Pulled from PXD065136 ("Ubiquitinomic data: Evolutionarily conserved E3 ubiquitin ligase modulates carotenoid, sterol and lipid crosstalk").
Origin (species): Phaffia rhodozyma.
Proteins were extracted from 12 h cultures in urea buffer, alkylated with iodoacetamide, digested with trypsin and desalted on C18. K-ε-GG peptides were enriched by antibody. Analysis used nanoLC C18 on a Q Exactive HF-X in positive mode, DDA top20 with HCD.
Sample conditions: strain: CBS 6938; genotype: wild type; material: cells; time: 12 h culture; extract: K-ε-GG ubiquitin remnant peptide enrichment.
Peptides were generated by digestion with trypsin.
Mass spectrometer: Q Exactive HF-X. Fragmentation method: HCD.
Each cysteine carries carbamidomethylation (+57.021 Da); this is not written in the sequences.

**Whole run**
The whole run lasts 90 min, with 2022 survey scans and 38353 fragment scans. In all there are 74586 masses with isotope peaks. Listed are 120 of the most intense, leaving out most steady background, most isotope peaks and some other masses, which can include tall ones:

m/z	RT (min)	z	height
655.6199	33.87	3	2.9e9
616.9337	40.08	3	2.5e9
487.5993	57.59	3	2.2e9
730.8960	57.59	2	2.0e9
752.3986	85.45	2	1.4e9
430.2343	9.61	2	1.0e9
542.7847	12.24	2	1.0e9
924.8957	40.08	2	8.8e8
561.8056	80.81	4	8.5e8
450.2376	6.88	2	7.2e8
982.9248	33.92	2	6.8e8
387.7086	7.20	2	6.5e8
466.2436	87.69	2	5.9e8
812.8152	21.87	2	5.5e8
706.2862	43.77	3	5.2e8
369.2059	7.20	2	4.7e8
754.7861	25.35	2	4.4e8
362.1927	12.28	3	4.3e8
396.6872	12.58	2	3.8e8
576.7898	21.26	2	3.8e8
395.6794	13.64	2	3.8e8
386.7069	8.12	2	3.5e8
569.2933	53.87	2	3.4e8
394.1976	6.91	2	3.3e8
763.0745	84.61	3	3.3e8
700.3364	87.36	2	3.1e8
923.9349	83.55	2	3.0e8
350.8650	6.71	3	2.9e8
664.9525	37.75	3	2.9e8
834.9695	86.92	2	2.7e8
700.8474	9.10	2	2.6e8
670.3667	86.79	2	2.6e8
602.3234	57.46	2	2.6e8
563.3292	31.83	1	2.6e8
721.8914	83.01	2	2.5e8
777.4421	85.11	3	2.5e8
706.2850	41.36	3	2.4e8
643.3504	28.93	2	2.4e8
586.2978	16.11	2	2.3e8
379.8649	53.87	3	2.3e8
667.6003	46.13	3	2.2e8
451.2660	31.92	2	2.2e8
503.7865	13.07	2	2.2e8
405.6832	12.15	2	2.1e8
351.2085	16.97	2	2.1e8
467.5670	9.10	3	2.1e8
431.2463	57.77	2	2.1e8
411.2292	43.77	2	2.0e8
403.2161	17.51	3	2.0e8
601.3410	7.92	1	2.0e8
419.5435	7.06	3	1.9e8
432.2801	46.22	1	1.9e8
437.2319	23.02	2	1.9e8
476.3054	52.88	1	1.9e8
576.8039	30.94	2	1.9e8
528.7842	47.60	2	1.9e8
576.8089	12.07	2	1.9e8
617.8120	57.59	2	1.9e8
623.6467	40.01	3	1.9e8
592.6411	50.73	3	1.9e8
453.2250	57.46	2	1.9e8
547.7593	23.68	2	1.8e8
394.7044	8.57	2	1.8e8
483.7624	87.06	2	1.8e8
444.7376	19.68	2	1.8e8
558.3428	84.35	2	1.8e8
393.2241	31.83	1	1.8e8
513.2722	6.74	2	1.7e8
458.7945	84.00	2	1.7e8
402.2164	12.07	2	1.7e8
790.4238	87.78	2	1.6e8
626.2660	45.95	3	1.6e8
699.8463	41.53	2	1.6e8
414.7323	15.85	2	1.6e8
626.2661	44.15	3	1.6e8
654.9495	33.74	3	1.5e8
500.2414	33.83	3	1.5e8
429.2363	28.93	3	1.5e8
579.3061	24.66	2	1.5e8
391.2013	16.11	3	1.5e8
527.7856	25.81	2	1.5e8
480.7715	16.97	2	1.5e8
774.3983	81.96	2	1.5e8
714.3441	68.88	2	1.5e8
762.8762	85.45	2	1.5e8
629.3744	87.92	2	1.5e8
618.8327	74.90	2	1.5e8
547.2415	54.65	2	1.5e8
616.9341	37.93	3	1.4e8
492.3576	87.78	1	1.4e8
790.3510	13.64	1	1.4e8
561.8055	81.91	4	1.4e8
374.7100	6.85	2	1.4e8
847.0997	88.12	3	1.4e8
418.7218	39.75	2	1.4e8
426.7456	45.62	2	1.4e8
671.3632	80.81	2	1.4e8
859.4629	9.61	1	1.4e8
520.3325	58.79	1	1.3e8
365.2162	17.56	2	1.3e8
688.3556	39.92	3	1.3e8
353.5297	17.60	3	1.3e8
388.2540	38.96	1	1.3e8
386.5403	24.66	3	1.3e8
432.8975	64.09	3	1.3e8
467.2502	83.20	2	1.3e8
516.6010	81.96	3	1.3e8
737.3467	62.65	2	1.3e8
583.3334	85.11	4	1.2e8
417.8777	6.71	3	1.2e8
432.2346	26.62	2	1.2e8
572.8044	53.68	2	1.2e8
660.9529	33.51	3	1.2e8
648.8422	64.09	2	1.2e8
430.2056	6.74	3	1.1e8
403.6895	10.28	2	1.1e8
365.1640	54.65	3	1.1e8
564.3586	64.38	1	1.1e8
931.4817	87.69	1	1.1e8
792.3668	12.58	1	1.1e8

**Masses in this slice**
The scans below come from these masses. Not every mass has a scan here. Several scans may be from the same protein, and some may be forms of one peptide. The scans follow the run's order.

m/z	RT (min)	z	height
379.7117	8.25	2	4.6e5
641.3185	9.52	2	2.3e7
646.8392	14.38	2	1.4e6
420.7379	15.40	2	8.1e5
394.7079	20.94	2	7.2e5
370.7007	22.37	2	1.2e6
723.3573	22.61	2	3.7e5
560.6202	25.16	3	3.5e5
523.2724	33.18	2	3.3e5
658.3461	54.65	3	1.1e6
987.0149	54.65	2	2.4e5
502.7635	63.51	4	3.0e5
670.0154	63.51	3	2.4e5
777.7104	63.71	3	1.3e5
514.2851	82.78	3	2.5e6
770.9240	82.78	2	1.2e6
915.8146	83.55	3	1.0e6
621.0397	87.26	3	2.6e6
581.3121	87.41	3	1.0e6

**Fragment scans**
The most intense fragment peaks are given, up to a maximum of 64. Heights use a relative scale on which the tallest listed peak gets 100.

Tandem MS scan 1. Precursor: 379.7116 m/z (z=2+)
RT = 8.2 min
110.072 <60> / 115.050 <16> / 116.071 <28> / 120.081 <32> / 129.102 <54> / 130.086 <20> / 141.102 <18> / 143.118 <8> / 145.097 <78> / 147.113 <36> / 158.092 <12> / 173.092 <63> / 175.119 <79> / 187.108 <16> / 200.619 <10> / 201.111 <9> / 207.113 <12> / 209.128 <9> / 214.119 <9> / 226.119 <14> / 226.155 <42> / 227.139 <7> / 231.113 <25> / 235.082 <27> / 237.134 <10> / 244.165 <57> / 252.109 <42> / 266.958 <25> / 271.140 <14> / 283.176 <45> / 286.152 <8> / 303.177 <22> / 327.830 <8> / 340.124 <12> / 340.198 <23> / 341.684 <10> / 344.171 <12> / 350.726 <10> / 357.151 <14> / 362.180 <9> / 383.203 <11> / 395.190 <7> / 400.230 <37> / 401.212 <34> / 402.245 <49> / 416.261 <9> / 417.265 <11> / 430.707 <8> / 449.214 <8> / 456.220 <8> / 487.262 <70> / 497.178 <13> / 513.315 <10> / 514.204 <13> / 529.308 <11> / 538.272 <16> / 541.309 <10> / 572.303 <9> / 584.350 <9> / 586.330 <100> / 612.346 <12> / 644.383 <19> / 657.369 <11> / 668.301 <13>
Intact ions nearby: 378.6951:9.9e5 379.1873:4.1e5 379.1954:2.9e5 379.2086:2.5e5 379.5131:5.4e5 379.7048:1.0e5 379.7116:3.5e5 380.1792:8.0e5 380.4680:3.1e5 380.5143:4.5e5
Possible identities:
1. TAVSPQR - 99%
Protein: Cyc8p (CYC8, A0A1I9Q750, Phaffia rhodozyma)
Marked peaks:
m/z 145.097: a2
m/z 158.092: y1-NH3
m/z 173.092: b2
m/z 175.119: y1
m/z 244.165: a3
m/z 286.152: y2-NH3
m/z 303.177: y2
m/z 383.203: y3-NH3
m/z 400.230: y3
m/z 487.262: y4
m/z 586.330: y5
m/z 657.369: y6

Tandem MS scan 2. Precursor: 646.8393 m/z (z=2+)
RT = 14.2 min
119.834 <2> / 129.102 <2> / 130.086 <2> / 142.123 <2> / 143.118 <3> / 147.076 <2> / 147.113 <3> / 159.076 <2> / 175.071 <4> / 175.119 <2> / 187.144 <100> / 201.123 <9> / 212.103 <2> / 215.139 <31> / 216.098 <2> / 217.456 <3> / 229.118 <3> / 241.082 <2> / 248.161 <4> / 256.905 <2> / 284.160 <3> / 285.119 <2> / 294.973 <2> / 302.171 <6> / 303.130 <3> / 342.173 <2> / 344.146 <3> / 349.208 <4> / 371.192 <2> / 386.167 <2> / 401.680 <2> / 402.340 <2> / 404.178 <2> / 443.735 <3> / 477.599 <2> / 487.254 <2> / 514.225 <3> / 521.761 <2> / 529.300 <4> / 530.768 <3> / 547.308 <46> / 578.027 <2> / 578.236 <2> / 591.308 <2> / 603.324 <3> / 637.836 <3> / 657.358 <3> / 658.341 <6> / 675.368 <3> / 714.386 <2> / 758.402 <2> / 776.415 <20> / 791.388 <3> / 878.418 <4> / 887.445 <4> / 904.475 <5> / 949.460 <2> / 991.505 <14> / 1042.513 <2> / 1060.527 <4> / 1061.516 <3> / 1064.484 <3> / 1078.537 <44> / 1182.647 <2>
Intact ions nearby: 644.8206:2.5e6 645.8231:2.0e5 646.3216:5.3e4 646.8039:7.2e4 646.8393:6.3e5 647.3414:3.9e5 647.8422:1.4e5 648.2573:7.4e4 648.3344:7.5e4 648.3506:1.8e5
Possible identities:
1. TLSSQTQPTTTK - 99%
Protein: Cyc8p (CYC8, A0A1I9Q750, Phaffia rhodozyma)
Marked peaks:
m/z 129.102: y1-H2O
m/z 130.086: y1-NH3
m/z 147.076: internal SS-CO
m/z 147.113: y1
m/z 175.071: internal SS
m/z 187.144: a2
m/z 201.123: internal LS
m/z 215.139: b2
m/z 216.098: internal SQ
m/z 248.161: y2
m/z 284.160: b3-H2O
m/z 285.119: internal SSQ-H2O
m/z 302.171: b3
m/z 303.130: internal SSQ
m/z 349.208: y3
m/z 371.192: b4-H2O
m/z 404.178: internal SSQT
m/z 443.735: y8-H2O 2+
m/z 487.254: y9-H2O 2+
m/z 529.300: y5-H2O
m/z 530.768: y10-H2O 2+
m/z 547.308: y5
m/z 637.836: precursor-H2O 2+
m/z 657.358: y6-H2O
m/z 658.341: y6-NH3
m/z 675.368: y6
m/z 758.402: y7-H2O
m/z 776.415: y7
m/z 887.445: y8-NH3
m/z 904.475: y8
m/z 991.505: y9
m/z 1060.527: y10-H2O
m/z 1061.516: y10-NH3
m/z 1078.537: y10

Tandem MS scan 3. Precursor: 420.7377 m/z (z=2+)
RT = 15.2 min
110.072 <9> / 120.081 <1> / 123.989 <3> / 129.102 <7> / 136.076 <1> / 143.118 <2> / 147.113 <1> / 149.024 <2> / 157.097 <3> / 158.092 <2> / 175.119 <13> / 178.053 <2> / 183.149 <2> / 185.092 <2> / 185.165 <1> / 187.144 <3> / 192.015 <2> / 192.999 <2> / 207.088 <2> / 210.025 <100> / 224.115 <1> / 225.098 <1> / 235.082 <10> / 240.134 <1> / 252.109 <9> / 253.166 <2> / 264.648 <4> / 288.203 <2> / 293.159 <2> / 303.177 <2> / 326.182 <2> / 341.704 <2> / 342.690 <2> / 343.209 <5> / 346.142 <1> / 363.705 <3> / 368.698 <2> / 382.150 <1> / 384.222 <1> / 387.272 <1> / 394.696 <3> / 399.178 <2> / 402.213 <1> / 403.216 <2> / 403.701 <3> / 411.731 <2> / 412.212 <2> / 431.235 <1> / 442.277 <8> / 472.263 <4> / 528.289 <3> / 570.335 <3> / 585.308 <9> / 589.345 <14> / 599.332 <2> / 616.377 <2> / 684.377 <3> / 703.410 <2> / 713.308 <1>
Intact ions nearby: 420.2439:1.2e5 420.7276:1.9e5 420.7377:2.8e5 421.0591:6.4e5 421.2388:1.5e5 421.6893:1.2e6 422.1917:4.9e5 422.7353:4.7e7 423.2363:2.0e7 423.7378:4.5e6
Possible identities:
1. HSSLLQR - 60%
2. anything else - 40%
Protein: Pectin lyase fold/virulence factor (A0A0F7SLY7, Phaffia rhodozyma), if the peptide is right
Marked peaks:
m/z 110.072: H immonium
m/z 158.092: y1-NH3
m/z 175.119: y1
m/z 207.088: b2-H2O
m/z 225.098: b2
m/z 303.177: y2
m/z 411.731: precursor-H2O 2+
m/z 616.377: y5
m/z 703.410: y6

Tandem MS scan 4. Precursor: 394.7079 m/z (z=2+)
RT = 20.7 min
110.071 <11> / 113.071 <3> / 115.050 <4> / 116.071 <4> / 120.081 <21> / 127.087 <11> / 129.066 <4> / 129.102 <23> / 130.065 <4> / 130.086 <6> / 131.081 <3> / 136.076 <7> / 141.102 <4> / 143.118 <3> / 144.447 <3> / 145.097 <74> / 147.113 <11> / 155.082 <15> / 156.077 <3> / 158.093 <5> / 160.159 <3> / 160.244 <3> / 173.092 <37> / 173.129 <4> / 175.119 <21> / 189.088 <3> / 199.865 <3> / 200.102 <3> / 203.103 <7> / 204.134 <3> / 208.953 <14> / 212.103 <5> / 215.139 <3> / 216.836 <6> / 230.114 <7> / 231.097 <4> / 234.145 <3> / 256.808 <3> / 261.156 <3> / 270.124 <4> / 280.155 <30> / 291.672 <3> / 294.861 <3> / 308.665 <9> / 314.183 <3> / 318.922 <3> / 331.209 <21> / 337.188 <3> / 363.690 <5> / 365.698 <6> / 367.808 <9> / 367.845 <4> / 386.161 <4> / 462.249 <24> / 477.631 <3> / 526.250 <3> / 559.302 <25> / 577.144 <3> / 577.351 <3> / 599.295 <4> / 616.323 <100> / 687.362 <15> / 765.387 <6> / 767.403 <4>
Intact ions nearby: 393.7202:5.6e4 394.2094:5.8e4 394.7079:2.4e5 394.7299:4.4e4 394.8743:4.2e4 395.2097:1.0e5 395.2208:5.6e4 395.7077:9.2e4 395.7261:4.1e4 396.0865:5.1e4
Possible identities:
1. TAGPMGVR - 99%
Protein: Cyc8p (CYC8, A0A1I9Q750, Phaffia rhodozyma)
Marked peaks:
m/z 129.066: internal AG
m/z 145.097: a2
m/z 155.082: b2-H2O
m/z 158.093: y1-NH3
m/z 173.092: b2
m/z 175.119: y1
m/z 212.103: b3-H2O
m/z 230.114: b3
m/z 280.155: y5 2+
m/z 308.665: y6 2+
m/z 314.183: y3-NH3
m/z 331.209: y3
m/z 462.249: y4
m/z 559.302: y5
m/z 599.295: y6-NH3
m/z 616.323: y6
m/z 687.362: y7

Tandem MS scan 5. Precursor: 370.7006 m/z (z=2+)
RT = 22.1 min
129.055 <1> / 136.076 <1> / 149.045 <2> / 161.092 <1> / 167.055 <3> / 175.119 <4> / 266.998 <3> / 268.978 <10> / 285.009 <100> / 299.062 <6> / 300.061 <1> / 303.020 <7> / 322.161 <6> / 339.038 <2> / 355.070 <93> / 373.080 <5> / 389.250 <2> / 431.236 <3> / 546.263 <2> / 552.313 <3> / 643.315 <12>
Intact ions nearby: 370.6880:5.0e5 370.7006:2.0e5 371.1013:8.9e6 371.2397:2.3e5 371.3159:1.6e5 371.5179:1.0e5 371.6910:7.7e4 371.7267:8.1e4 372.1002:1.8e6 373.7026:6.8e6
Possible identities: not identified

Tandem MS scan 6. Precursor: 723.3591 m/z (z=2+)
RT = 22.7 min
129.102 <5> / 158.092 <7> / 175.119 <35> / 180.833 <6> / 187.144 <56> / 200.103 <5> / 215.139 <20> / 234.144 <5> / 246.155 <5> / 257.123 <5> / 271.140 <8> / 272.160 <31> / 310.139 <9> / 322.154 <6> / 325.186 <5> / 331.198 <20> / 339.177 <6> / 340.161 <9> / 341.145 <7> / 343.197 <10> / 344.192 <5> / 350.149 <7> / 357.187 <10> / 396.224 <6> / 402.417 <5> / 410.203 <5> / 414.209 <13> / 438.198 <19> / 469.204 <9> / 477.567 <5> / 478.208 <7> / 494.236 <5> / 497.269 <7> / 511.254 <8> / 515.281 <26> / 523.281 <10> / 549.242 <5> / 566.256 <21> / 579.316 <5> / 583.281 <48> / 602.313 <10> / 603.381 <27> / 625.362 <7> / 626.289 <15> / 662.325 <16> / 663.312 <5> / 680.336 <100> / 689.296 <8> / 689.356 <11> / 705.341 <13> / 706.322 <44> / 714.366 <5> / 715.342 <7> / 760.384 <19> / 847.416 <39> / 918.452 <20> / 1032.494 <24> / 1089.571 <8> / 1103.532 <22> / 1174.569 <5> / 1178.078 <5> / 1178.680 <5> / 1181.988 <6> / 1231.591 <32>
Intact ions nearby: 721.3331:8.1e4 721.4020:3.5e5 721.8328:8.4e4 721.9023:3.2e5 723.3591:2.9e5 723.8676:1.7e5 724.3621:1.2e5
Possible identities:
1. TLGAANASASSPSPSK - 90%
Protein: Cyc8p (CYC8, A0A1I9Q750, Phaffia rhodozyma)
Marked peaks:
m/z 129.102: y1-H2O
m/z 187.144: a2
m/z 200.103: internal GAA
m/z 215.139: b2
m/z 234.144: y2
m/z 257.123: internal AAN
m/z 272.160: b3
m/z 325.186: b4-H2O
m/z 331.198: y3
m/z 343.197: b4
m/z 396.224: b5-H2O
m/z 497.269: y5-H2O
m/z 511.254: b6-NH3
m/z 515.281: y5
m/z 602.313: y6
m/z 714.366: precursor-H2O 2+
m/z 760.384: y8
m/z 847.416: y9
m/z 918.452: y10
m/z 1032.494: y11
m/z 1103.532: y12
m/z 1174.569: y13
m/z 1231.591: y14

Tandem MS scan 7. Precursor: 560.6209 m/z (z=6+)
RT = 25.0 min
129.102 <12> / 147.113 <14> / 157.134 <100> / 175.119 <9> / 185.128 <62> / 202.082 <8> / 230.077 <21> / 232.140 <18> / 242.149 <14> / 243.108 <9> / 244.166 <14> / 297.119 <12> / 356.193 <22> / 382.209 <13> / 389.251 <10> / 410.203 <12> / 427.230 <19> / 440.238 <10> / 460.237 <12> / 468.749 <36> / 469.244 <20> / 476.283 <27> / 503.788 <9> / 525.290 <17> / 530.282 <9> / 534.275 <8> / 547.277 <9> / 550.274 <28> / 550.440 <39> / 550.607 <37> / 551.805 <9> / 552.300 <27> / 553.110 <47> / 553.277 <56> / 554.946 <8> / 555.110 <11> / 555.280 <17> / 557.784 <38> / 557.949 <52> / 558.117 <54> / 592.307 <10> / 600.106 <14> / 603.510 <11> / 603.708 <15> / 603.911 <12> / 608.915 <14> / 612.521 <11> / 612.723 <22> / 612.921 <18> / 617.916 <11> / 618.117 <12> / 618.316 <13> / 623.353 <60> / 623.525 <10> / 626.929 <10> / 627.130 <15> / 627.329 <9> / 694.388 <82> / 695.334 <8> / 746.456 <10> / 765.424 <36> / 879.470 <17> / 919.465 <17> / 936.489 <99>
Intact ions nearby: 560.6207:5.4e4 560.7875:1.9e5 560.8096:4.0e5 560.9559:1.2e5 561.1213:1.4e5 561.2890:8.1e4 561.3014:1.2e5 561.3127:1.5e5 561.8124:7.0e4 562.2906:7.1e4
Possible identities: none found

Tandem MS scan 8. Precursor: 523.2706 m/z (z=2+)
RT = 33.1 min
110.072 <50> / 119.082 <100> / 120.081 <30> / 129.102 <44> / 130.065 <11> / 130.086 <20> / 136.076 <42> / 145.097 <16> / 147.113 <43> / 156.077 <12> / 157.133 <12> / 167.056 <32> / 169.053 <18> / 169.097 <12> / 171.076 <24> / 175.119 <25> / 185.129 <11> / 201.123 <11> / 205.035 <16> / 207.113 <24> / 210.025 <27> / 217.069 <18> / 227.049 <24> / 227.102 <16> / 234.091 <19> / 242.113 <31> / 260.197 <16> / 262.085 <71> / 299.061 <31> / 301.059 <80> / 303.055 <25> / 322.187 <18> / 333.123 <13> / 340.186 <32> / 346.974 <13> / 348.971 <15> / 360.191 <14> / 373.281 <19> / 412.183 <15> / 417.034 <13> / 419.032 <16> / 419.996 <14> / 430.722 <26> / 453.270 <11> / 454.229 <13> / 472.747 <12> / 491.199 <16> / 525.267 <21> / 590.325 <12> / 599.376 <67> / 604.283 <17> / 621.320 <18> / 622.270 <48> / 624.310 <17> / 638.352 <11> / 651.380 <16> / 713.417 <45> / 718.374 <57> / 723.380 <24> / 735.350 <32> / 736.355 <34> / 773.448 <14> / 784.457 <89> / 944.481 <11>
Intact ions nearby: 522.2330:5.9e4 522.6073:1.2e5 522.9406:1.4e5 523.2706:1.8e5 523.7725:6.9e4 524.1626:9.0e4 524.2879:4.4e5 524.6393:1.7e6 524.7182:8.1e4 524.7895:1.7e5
Possible identities:
1. TCANPELIK - 99%
Protein: Cdk activating kinase (CAK)/RNA polymerase II transcription initiation/nucleotide excision repair factor TFIIH/TFIIK, cyclin H subunit (A0A0F7SIA5, Phaffia rhodozyma)
Marked peaks:
m/z 129.102: y1-H2O
m/z 130.086: y1-NH3
m/z 147.113: y1
m/z 234.091: a2
m/z 260.197: y2
m/z 262.085: b2
m/z 333.123: b3
m/z 340.186: internal PEL
m/z 373.281: y3
m/z 412.183: internal ANPE
m/z 453.270: internal PELI
m/z 454.229: internal NPEL
m/z 472.747: y8 2+
m/z 599.376: y5
m/z 713.417: y6
m/z 784.457: y7
m/z 944.481: y8

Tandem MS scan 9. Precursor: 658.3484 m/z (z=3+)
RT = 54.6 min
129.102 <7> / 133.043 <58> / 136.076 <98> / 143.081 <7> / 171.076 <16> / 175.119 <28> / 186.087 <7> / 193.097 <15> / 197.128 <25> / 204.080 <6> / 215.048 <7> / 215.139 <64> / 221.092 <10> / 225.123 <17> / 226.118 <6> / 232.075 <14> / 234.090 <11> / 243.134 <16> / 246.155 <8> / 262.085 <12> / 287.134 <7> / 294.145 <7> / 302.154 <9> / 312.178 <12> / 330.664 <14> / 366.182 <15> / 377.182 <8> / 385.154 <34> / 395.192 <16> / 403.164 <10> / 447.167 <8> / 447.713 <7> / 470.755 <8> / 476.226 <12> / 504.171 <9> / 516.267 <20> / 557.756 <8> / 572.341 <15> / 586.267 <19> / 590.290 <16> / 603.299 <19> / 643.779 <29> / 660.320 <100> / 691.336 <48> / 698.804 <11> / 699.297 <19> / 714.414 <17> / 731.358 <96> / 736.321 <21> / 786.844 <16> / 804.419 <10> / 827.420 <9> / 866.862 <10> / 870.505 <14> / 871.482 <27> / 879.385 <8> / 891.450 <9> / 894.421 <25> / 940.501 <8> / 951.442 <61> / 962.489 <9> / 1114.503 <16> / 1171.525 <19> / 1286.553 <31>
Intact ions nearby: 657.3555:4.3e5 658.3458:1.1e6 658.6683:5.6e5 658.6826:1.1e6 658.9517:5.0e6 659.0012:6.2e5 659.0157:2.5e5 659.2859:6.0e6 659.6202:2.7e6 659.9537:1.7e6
Possible identities:
1. ACGVSRPVIAASITTNEAR - 99%
Protein: 13 kDa ribonucleoprotein-associated protein (A0A0F7SN99, Phaffia rhodozyma)
Marked peaks:
m/z 133.043: C(cam) immonium
m/z 175.119: y1
m/z 204.080: a2
m/z 232.075: b2
m/z 246.155: y2
m/z 287.134: y5-NH3 2+
m/z 470.755: b9 2+
m/z 590.290: y5
m/z 691.336: y6
m/z 804.419: y7
m/z 827.420: b8
m/z 871.482: y17 2+
m/z 891.450: y8
m/z 940.501: b9
m/z 962.489: y9

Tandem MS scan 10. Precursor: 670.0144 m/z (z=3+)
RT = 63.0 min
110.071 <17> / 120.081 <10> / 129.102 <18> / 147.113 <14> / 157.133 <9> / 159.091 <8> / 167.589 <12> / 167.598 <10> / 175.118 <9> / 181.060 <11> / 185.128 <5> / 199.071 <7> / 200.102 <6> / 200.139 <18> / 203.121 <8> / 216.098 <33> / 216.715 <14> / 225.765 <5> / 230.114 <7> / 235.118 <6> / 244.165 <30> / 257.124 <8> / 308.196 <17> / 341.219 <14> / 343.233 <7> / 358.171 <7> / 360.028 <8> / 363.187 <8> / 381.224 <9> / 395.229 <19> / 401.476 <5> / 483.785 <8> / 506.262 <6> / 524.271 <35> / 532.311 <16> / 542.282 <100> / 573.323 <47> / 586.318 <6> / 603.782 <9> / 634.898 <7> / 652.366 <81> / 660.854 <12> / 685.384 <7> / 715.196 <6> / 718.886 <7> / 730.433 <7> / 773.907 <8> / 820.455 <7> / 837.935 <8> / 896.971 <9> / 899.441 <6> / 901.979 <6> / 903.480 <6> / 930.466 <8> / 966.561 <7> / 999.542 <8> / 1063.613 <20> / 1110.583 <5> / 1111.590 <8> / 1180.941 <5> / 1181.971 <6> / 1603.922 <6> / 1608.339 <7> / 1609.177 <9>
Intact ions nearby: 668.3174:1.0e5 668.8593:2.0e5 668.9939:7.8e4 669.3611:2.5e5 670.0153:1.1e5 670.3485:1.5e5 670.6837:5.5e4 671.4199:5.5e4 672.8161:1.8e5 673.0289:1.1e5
Possible identities:
1. SQTQQWWPHVLVHHPK - 90%
Protein: Nuclear movement protein nudC (A0A0F7SVX8, Phaffia rhodozyma)
Marked peaks:
m/z 110.071: H immonium
m/z 129.102: y1-H2O
m/z 147.113: y1
m/z 159.091: W immonium
m/z 199.071: b2-NH3
m/z 216.098: b2
m/z 244.165: y2
m/z 358.171: internal QTQ
m/z 381.224: y3
m/z 483.785: y8 2+
m/z 532.311: y9 2+
m/z 730.433: y6
m/z 773.907: y12-NH3 2+
m/z 837.935: y13-NH3 2+
m/z 896.971: y14 2+
m/z 966.561: y8
m/z 1063.613: y9

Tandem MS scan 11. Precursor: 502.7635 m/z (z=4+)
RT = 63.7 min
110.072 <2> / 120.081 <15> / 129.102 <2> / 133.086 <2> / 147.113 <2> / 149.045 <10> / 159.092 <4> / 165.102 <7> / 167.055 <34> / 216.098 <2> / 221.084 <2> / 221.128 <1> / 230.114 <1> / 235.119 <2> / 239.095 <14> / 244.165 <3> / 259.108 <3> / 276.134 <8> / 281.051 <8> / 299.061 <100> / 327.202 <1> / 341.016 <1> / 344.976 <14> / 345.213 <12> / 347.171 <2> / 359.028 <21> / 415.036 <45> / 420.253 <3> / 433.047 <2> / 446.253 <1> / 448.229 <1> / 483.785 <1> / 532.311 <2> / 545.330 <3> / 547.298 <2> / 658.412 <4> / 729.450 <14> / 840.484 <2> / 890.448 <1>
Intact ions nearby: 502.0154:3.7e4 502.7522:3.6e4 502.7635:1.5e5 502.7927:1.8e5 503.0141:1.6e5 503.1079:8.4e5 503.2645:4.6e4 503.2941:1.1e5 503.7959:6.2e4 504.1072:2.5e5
Same neutral mass as scan 10, at another charge. Recurring here: that scan's b2, y1, y2, y8 2+ and y9 2+.
Possible identities:
1. SQTQQWWPHVLVHHPK - 90%
Protein: Nuclear movement protein nudC (A0A0F7SVX8, Phaffia rhodozyma)
Marked peaks:
m/z 110.072: H immonium
m/z 129.102: y1-H2O
m/z 147.113: y1
m/z 159.092: W immonium
m/z 216.098: b2
m/z 244.165: y2
m/z 483.785: y8 2+
m/z 532.311: y9 2+

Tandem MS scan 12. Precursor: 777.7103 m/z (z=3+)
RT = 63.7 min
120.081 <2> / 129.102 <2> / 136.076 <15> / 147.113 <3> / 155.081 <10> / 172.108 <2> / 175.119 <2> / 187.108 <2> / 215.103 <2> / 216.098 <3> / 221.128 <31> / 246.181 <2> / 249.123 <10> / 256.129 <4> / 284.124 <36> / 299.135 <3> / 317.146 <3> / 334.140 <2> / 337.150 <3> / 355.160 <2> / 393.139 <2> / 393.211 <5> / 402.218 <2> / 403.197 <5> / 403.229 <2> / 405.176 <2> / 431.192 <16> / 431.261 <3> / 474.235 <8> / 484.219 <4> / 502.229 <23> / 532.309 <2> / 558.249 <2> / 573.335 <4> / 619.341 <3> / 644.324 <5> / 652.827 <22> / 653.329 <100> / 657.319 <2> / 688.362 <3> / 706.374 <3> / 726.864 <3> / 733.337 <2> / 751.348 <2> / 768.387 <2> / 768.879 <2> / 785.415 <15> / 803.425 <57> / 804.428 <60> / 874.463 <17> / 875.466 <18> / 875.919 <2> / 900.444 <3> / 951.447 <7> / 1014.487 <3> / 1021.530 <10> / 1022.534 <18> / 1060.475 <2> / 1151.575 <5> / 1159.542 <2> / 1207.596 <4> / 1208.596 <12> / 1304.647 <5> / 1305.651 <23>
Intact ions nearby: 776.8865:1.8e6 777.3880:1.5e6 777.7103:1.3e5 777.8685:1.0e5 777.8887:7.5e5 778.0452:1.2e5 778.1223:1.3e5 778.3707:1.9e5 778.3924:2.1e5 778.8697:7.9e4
Possible identities:
1. TNTLPMNYSHQINDQQLSAR - 40%
2. anything else - 60%
Protein: Transcriptional factor swi5 (A0A0F7SVB0, Phaffia rhodozyma), if the peptide is right
Marked peaks:
m/z 136.076: Y immonium
m/z 175.119: y1
m/z 216.098: b2
m/z 299.135: b3-H2O
m/z 317.146: b3
m/z 951.447: y16 2+
Apparently also in the isolation window: TFPGEFAPSSTGQVK/2 at m/z 776.89, with y1 147.113, y2 246.181, b2 249.123, b4 403.197, y4 431.261, y5 532.309, y6 619.341, y7 706.374, y8 803.425, y9 874.463, y10 1021.530, y12 1207.596, y13 1304.647

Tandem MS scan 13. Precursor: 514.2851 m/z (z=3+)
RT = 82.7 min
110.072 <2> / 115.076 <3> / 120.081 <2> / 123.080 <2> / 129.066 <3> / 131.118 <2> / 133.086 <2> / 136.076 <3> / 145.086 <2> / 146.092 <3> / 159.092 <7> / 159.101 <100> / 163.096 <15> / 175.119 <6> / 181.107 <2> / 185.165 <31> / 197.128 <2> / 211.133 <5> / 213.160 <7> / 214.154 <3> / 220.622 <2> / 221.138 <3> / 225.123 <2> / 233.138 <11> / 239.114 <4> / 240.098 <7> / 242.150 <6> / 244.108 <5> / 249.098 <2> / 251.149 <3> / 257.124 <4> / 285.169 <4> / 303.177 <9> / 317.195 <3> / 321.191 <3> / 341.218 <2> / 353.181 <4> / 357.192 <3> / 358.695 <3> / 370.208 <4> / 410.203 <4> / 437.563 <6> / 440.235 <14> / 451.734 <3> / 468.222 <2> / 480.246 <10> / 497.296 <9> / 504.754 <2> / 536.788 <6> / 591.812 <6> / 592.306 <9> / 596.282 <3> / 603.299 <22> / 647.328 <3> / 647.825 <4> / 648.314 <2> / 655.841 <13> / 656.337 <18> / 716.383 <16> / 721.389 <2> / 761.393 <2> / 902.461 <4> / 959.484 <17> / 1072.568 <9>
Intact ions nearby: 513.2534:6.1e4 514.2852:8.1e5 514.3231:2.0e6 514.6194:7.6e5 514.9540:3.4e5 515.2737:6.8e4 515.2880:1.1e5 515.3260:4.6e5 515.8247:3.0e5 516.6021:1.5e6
Possible identities:
1. VLQQLGWLYHQR - 99%
Protein: Cyc8p (CYC8, A0A1I9Q750, Phaffia rhodozyma)
Marked peaks:
m/z 110.072: H immonium
m/z 136.076: Y immonium
m/z 159.092: W immonium
m/z 175.119: y1
m/z 185.165: a2
m/z 213.160: b2
m/z 214.154: internal LQ-CO
m/z 220.622: y3 2+
m/z 242.150: internal LQ
m/z 244.108: internal GW
m/z 257.124: internal QQ
m/z 285.169: y2-H2O
m/z 303.177: y2
m/z 341.218: b3
m/z 357.192: internal LGW
m/z 358.695: y5 2+
m/z 370.208: internal LQQ
m/z 440.235: y3
m/z 451.734: y6 2+
m/z 480.246: y7 2+
m/z 536.788: y8 2+
m/z 592.306: y9-NH3 2+
m/z 603.299: y4
m/z 656.337: y10-NH3 2+
m/z 716.383: y5
m/z 721.389: y11 2+
m/z 902.461: y6
m/z 959.484: y7
m/z 1072.568: y8

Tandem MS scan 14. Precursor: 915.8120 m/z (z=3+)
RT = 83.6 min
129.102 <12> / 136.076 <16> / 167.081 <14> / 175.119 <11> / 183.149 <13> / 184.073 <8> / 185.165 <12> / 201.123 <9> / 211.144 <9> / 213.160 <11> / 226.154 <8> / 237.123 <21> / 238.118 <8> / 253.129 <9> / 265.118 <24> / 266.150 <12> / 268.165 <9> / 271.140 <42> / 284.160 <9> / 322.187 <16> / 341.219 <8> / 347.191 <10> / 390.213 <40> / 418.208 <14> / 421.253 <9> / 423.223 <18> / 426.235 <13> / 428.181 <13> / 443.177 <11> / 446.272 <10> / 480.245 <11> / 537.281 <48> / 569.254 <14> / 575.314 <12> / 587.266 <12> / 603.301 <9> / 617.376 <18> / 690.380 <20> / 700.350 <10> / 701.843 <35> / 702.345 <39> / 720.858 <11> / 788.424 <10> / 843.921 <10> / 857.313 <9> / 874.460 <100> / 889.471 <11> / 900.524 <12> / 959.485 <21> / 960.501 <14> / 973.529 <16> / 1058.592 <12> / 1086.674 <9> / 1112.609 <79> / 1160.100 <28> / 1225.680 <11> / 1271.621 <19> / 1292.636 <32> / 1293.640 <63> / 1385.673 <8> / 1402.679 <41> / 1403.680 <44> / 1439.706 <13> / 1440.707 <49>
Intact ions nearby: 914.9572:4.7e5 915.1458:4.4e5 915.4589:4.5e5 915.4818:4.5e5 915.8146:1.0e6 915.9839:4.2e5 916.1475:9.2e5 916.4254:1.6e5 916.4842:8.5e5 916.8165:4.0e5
Compared with scan 13, the neutral mass is about 1204.58 Da heavier. Recurring here: that scan's b2, y1, y4, y7 and y7 2+.
Possible identities:
1. VLAENPDHSK[GG]VLQQLGWLYHQR - 60%
2. anything else - 40%
Protein: Cyc8p (CYC8, A0A1I9Q750, Phaffia rhodozyma), if the peptide is right
Marked peaks:
m/z 136.076: Y immonium
m/z 175.119: y1
m/z 185.165: a2
m/z 213.160: b2
m/z 480.245: y7 2+
m/z 603.301: y4
m/z 959.485: y7

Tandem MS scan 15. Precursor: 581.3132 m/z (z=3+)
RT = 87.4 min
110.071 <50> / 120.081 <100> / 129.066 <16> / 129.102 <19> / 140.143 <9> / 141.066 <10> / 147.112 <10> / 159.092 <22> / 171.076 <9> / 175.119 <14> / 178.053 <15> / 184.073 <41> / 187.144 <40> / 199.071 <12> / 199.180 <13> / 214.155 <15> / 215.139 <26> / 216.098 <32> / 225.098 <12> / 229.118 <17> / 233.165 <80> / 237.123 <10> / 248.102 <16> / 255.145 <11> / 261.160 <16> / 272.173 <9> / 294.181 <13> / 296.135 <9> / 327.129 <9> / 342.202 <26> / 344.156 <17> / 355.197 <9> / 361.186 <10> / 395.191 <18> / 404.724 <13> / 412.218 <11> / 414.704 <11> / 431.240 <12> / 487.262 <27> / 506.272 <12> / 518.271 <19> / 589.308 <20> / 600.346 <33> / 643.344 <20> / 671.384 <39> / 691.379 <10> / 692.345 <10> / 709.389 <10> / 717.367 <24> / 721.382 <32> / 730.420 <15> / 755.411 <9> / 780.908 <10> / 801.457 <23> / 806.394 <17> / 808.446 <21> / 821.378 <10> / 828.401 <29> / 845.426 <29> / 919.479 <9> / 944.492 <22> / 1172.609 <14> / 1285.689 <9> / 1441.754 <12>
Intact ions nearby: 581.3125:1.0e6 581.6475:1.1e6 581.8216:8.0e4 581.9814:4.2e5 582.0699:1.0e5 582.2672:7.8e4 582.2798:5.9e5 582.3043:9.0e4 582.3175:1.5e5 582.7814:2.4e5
Possible identities:
1. TNQILDLVQQASHFK - 99%
Protein: 13 kDa ribonucleoprotein-associated protein (A0A0F7SN99, Phaffia rhodozyma)
Marked peaks:
m/z 110.071: H immonium
m/z 120.081: F immonium
m/z 129.102: y1-H2O
m/z 147.112: y1
m/z 199.071: b2-NH3
m/z 216.098: b2
m/z 294.181: y2
m/z 296.135: internal ASH
m/z 327.129: b3-NH3
m/z 342.202: internal ILD
m/z 344.156: b3
m/z 414.704: y7-NH3 2+
m/z 431.240: y3
m/z 518.271: y4
m/z 589.308: y5
m/z 643.344: y11 2+
m/z 691.379: y12-NH3 2+
m/z 717.367: y6
m/z 755.411: y13-NH3 2+
m/z 828.401: y7-NH3
m/z 845.426: y7
m/z 944.492: y8
m/z 1172.609: y10
m/z 1285.689: y11

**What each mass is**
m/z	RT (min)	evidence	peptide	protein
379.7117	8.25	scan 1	TAVSPQR	CYC8
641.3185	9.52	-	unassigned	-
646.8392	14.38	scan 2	TLSSQTQPTTTK	CYC8
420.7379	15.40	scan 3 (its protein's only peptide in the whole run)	HSSLLQR (uncertain)	Pectin lyase fold/virulence factor (A0A0F7SLY7), if the peptide is right (rests on one peptide)
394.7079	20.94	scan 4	TAGPMGVR	CYC8
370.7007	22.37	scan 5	unassigned	-
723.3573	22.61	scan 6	TLGAANASASSPSPSK	CYC8
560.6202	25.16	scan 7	unassigned	-
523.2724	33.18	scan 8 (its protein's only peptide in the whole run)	TCANPELIK	Cdk activating kinase (CAK)/RNA polymerase II transcription initiation/nucleotide excision repair factor TFIIH/TFIIK, cyclin H subunit (A0A0F7SIA5) (rests on one peptide)
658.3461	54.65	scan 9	ACGVSRPVIAASITTNEAR	13 kDa ribonucleoprotein-associated protein (A0A0F7SN99)
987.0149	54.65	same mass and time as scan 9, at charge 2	ACGVSRPVIAASITTNEAR	13 kDa ribonucleoprotein-associated protein (A0A0F7SN99)
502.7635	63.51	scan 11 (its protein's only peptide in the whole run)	SQTQQWWPHVLVHHPK	Nuclear movement protein nudC (A0A0F7SVX8) (rests on one peptide)
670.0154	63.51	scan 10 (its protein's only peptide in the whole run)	SQTQQWWPHVLVHHPK	Nuclear movement protein nudC (A0A0F7SVX8) (rests on one peptide)
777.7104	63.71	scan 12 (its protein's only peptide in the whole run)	TNTLPMNYSHQINDQQLSAR (only a guess)	Transcriptional factor swi5 (A0A0F7SVB0), if the peptide is right (rests on one peptide)
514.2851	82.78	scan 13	VLQQLGWLYHQR	CYC8
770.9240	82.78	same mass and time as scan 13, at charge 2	VLQQLGWLYHQR	CYC8
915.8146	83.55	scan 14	VLAENPDHSK[GG]VLQQLGWLYHQR (uncertain)	CYC8, if the peptide is right
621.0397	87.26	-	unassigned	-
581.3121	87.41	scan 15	TNQILDLVQQASHFK	13 kDa ribonucleoprotein-associated protein (A0A0F7SN99)

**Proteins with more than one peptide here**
- Scans 1, 2, 4, 6 and 13: 5 peptides of Cyc8p (CYC8, A0A1I9Q750, Phaffia rhodozyma). These scans cover residues 279-290, 641-648, 1123-1134, 1376-1382 and 1414-1429 of its 1469 residues. Scan 14 may belong here too.
- Scans 9 and 15: 2 peptides of 13 kDa ribonucleoprotein-associated protein (A0A0F7SN99, Phaffia rhodozyma). These scans cover residues 20-34 and 93-111 of its 129 residues.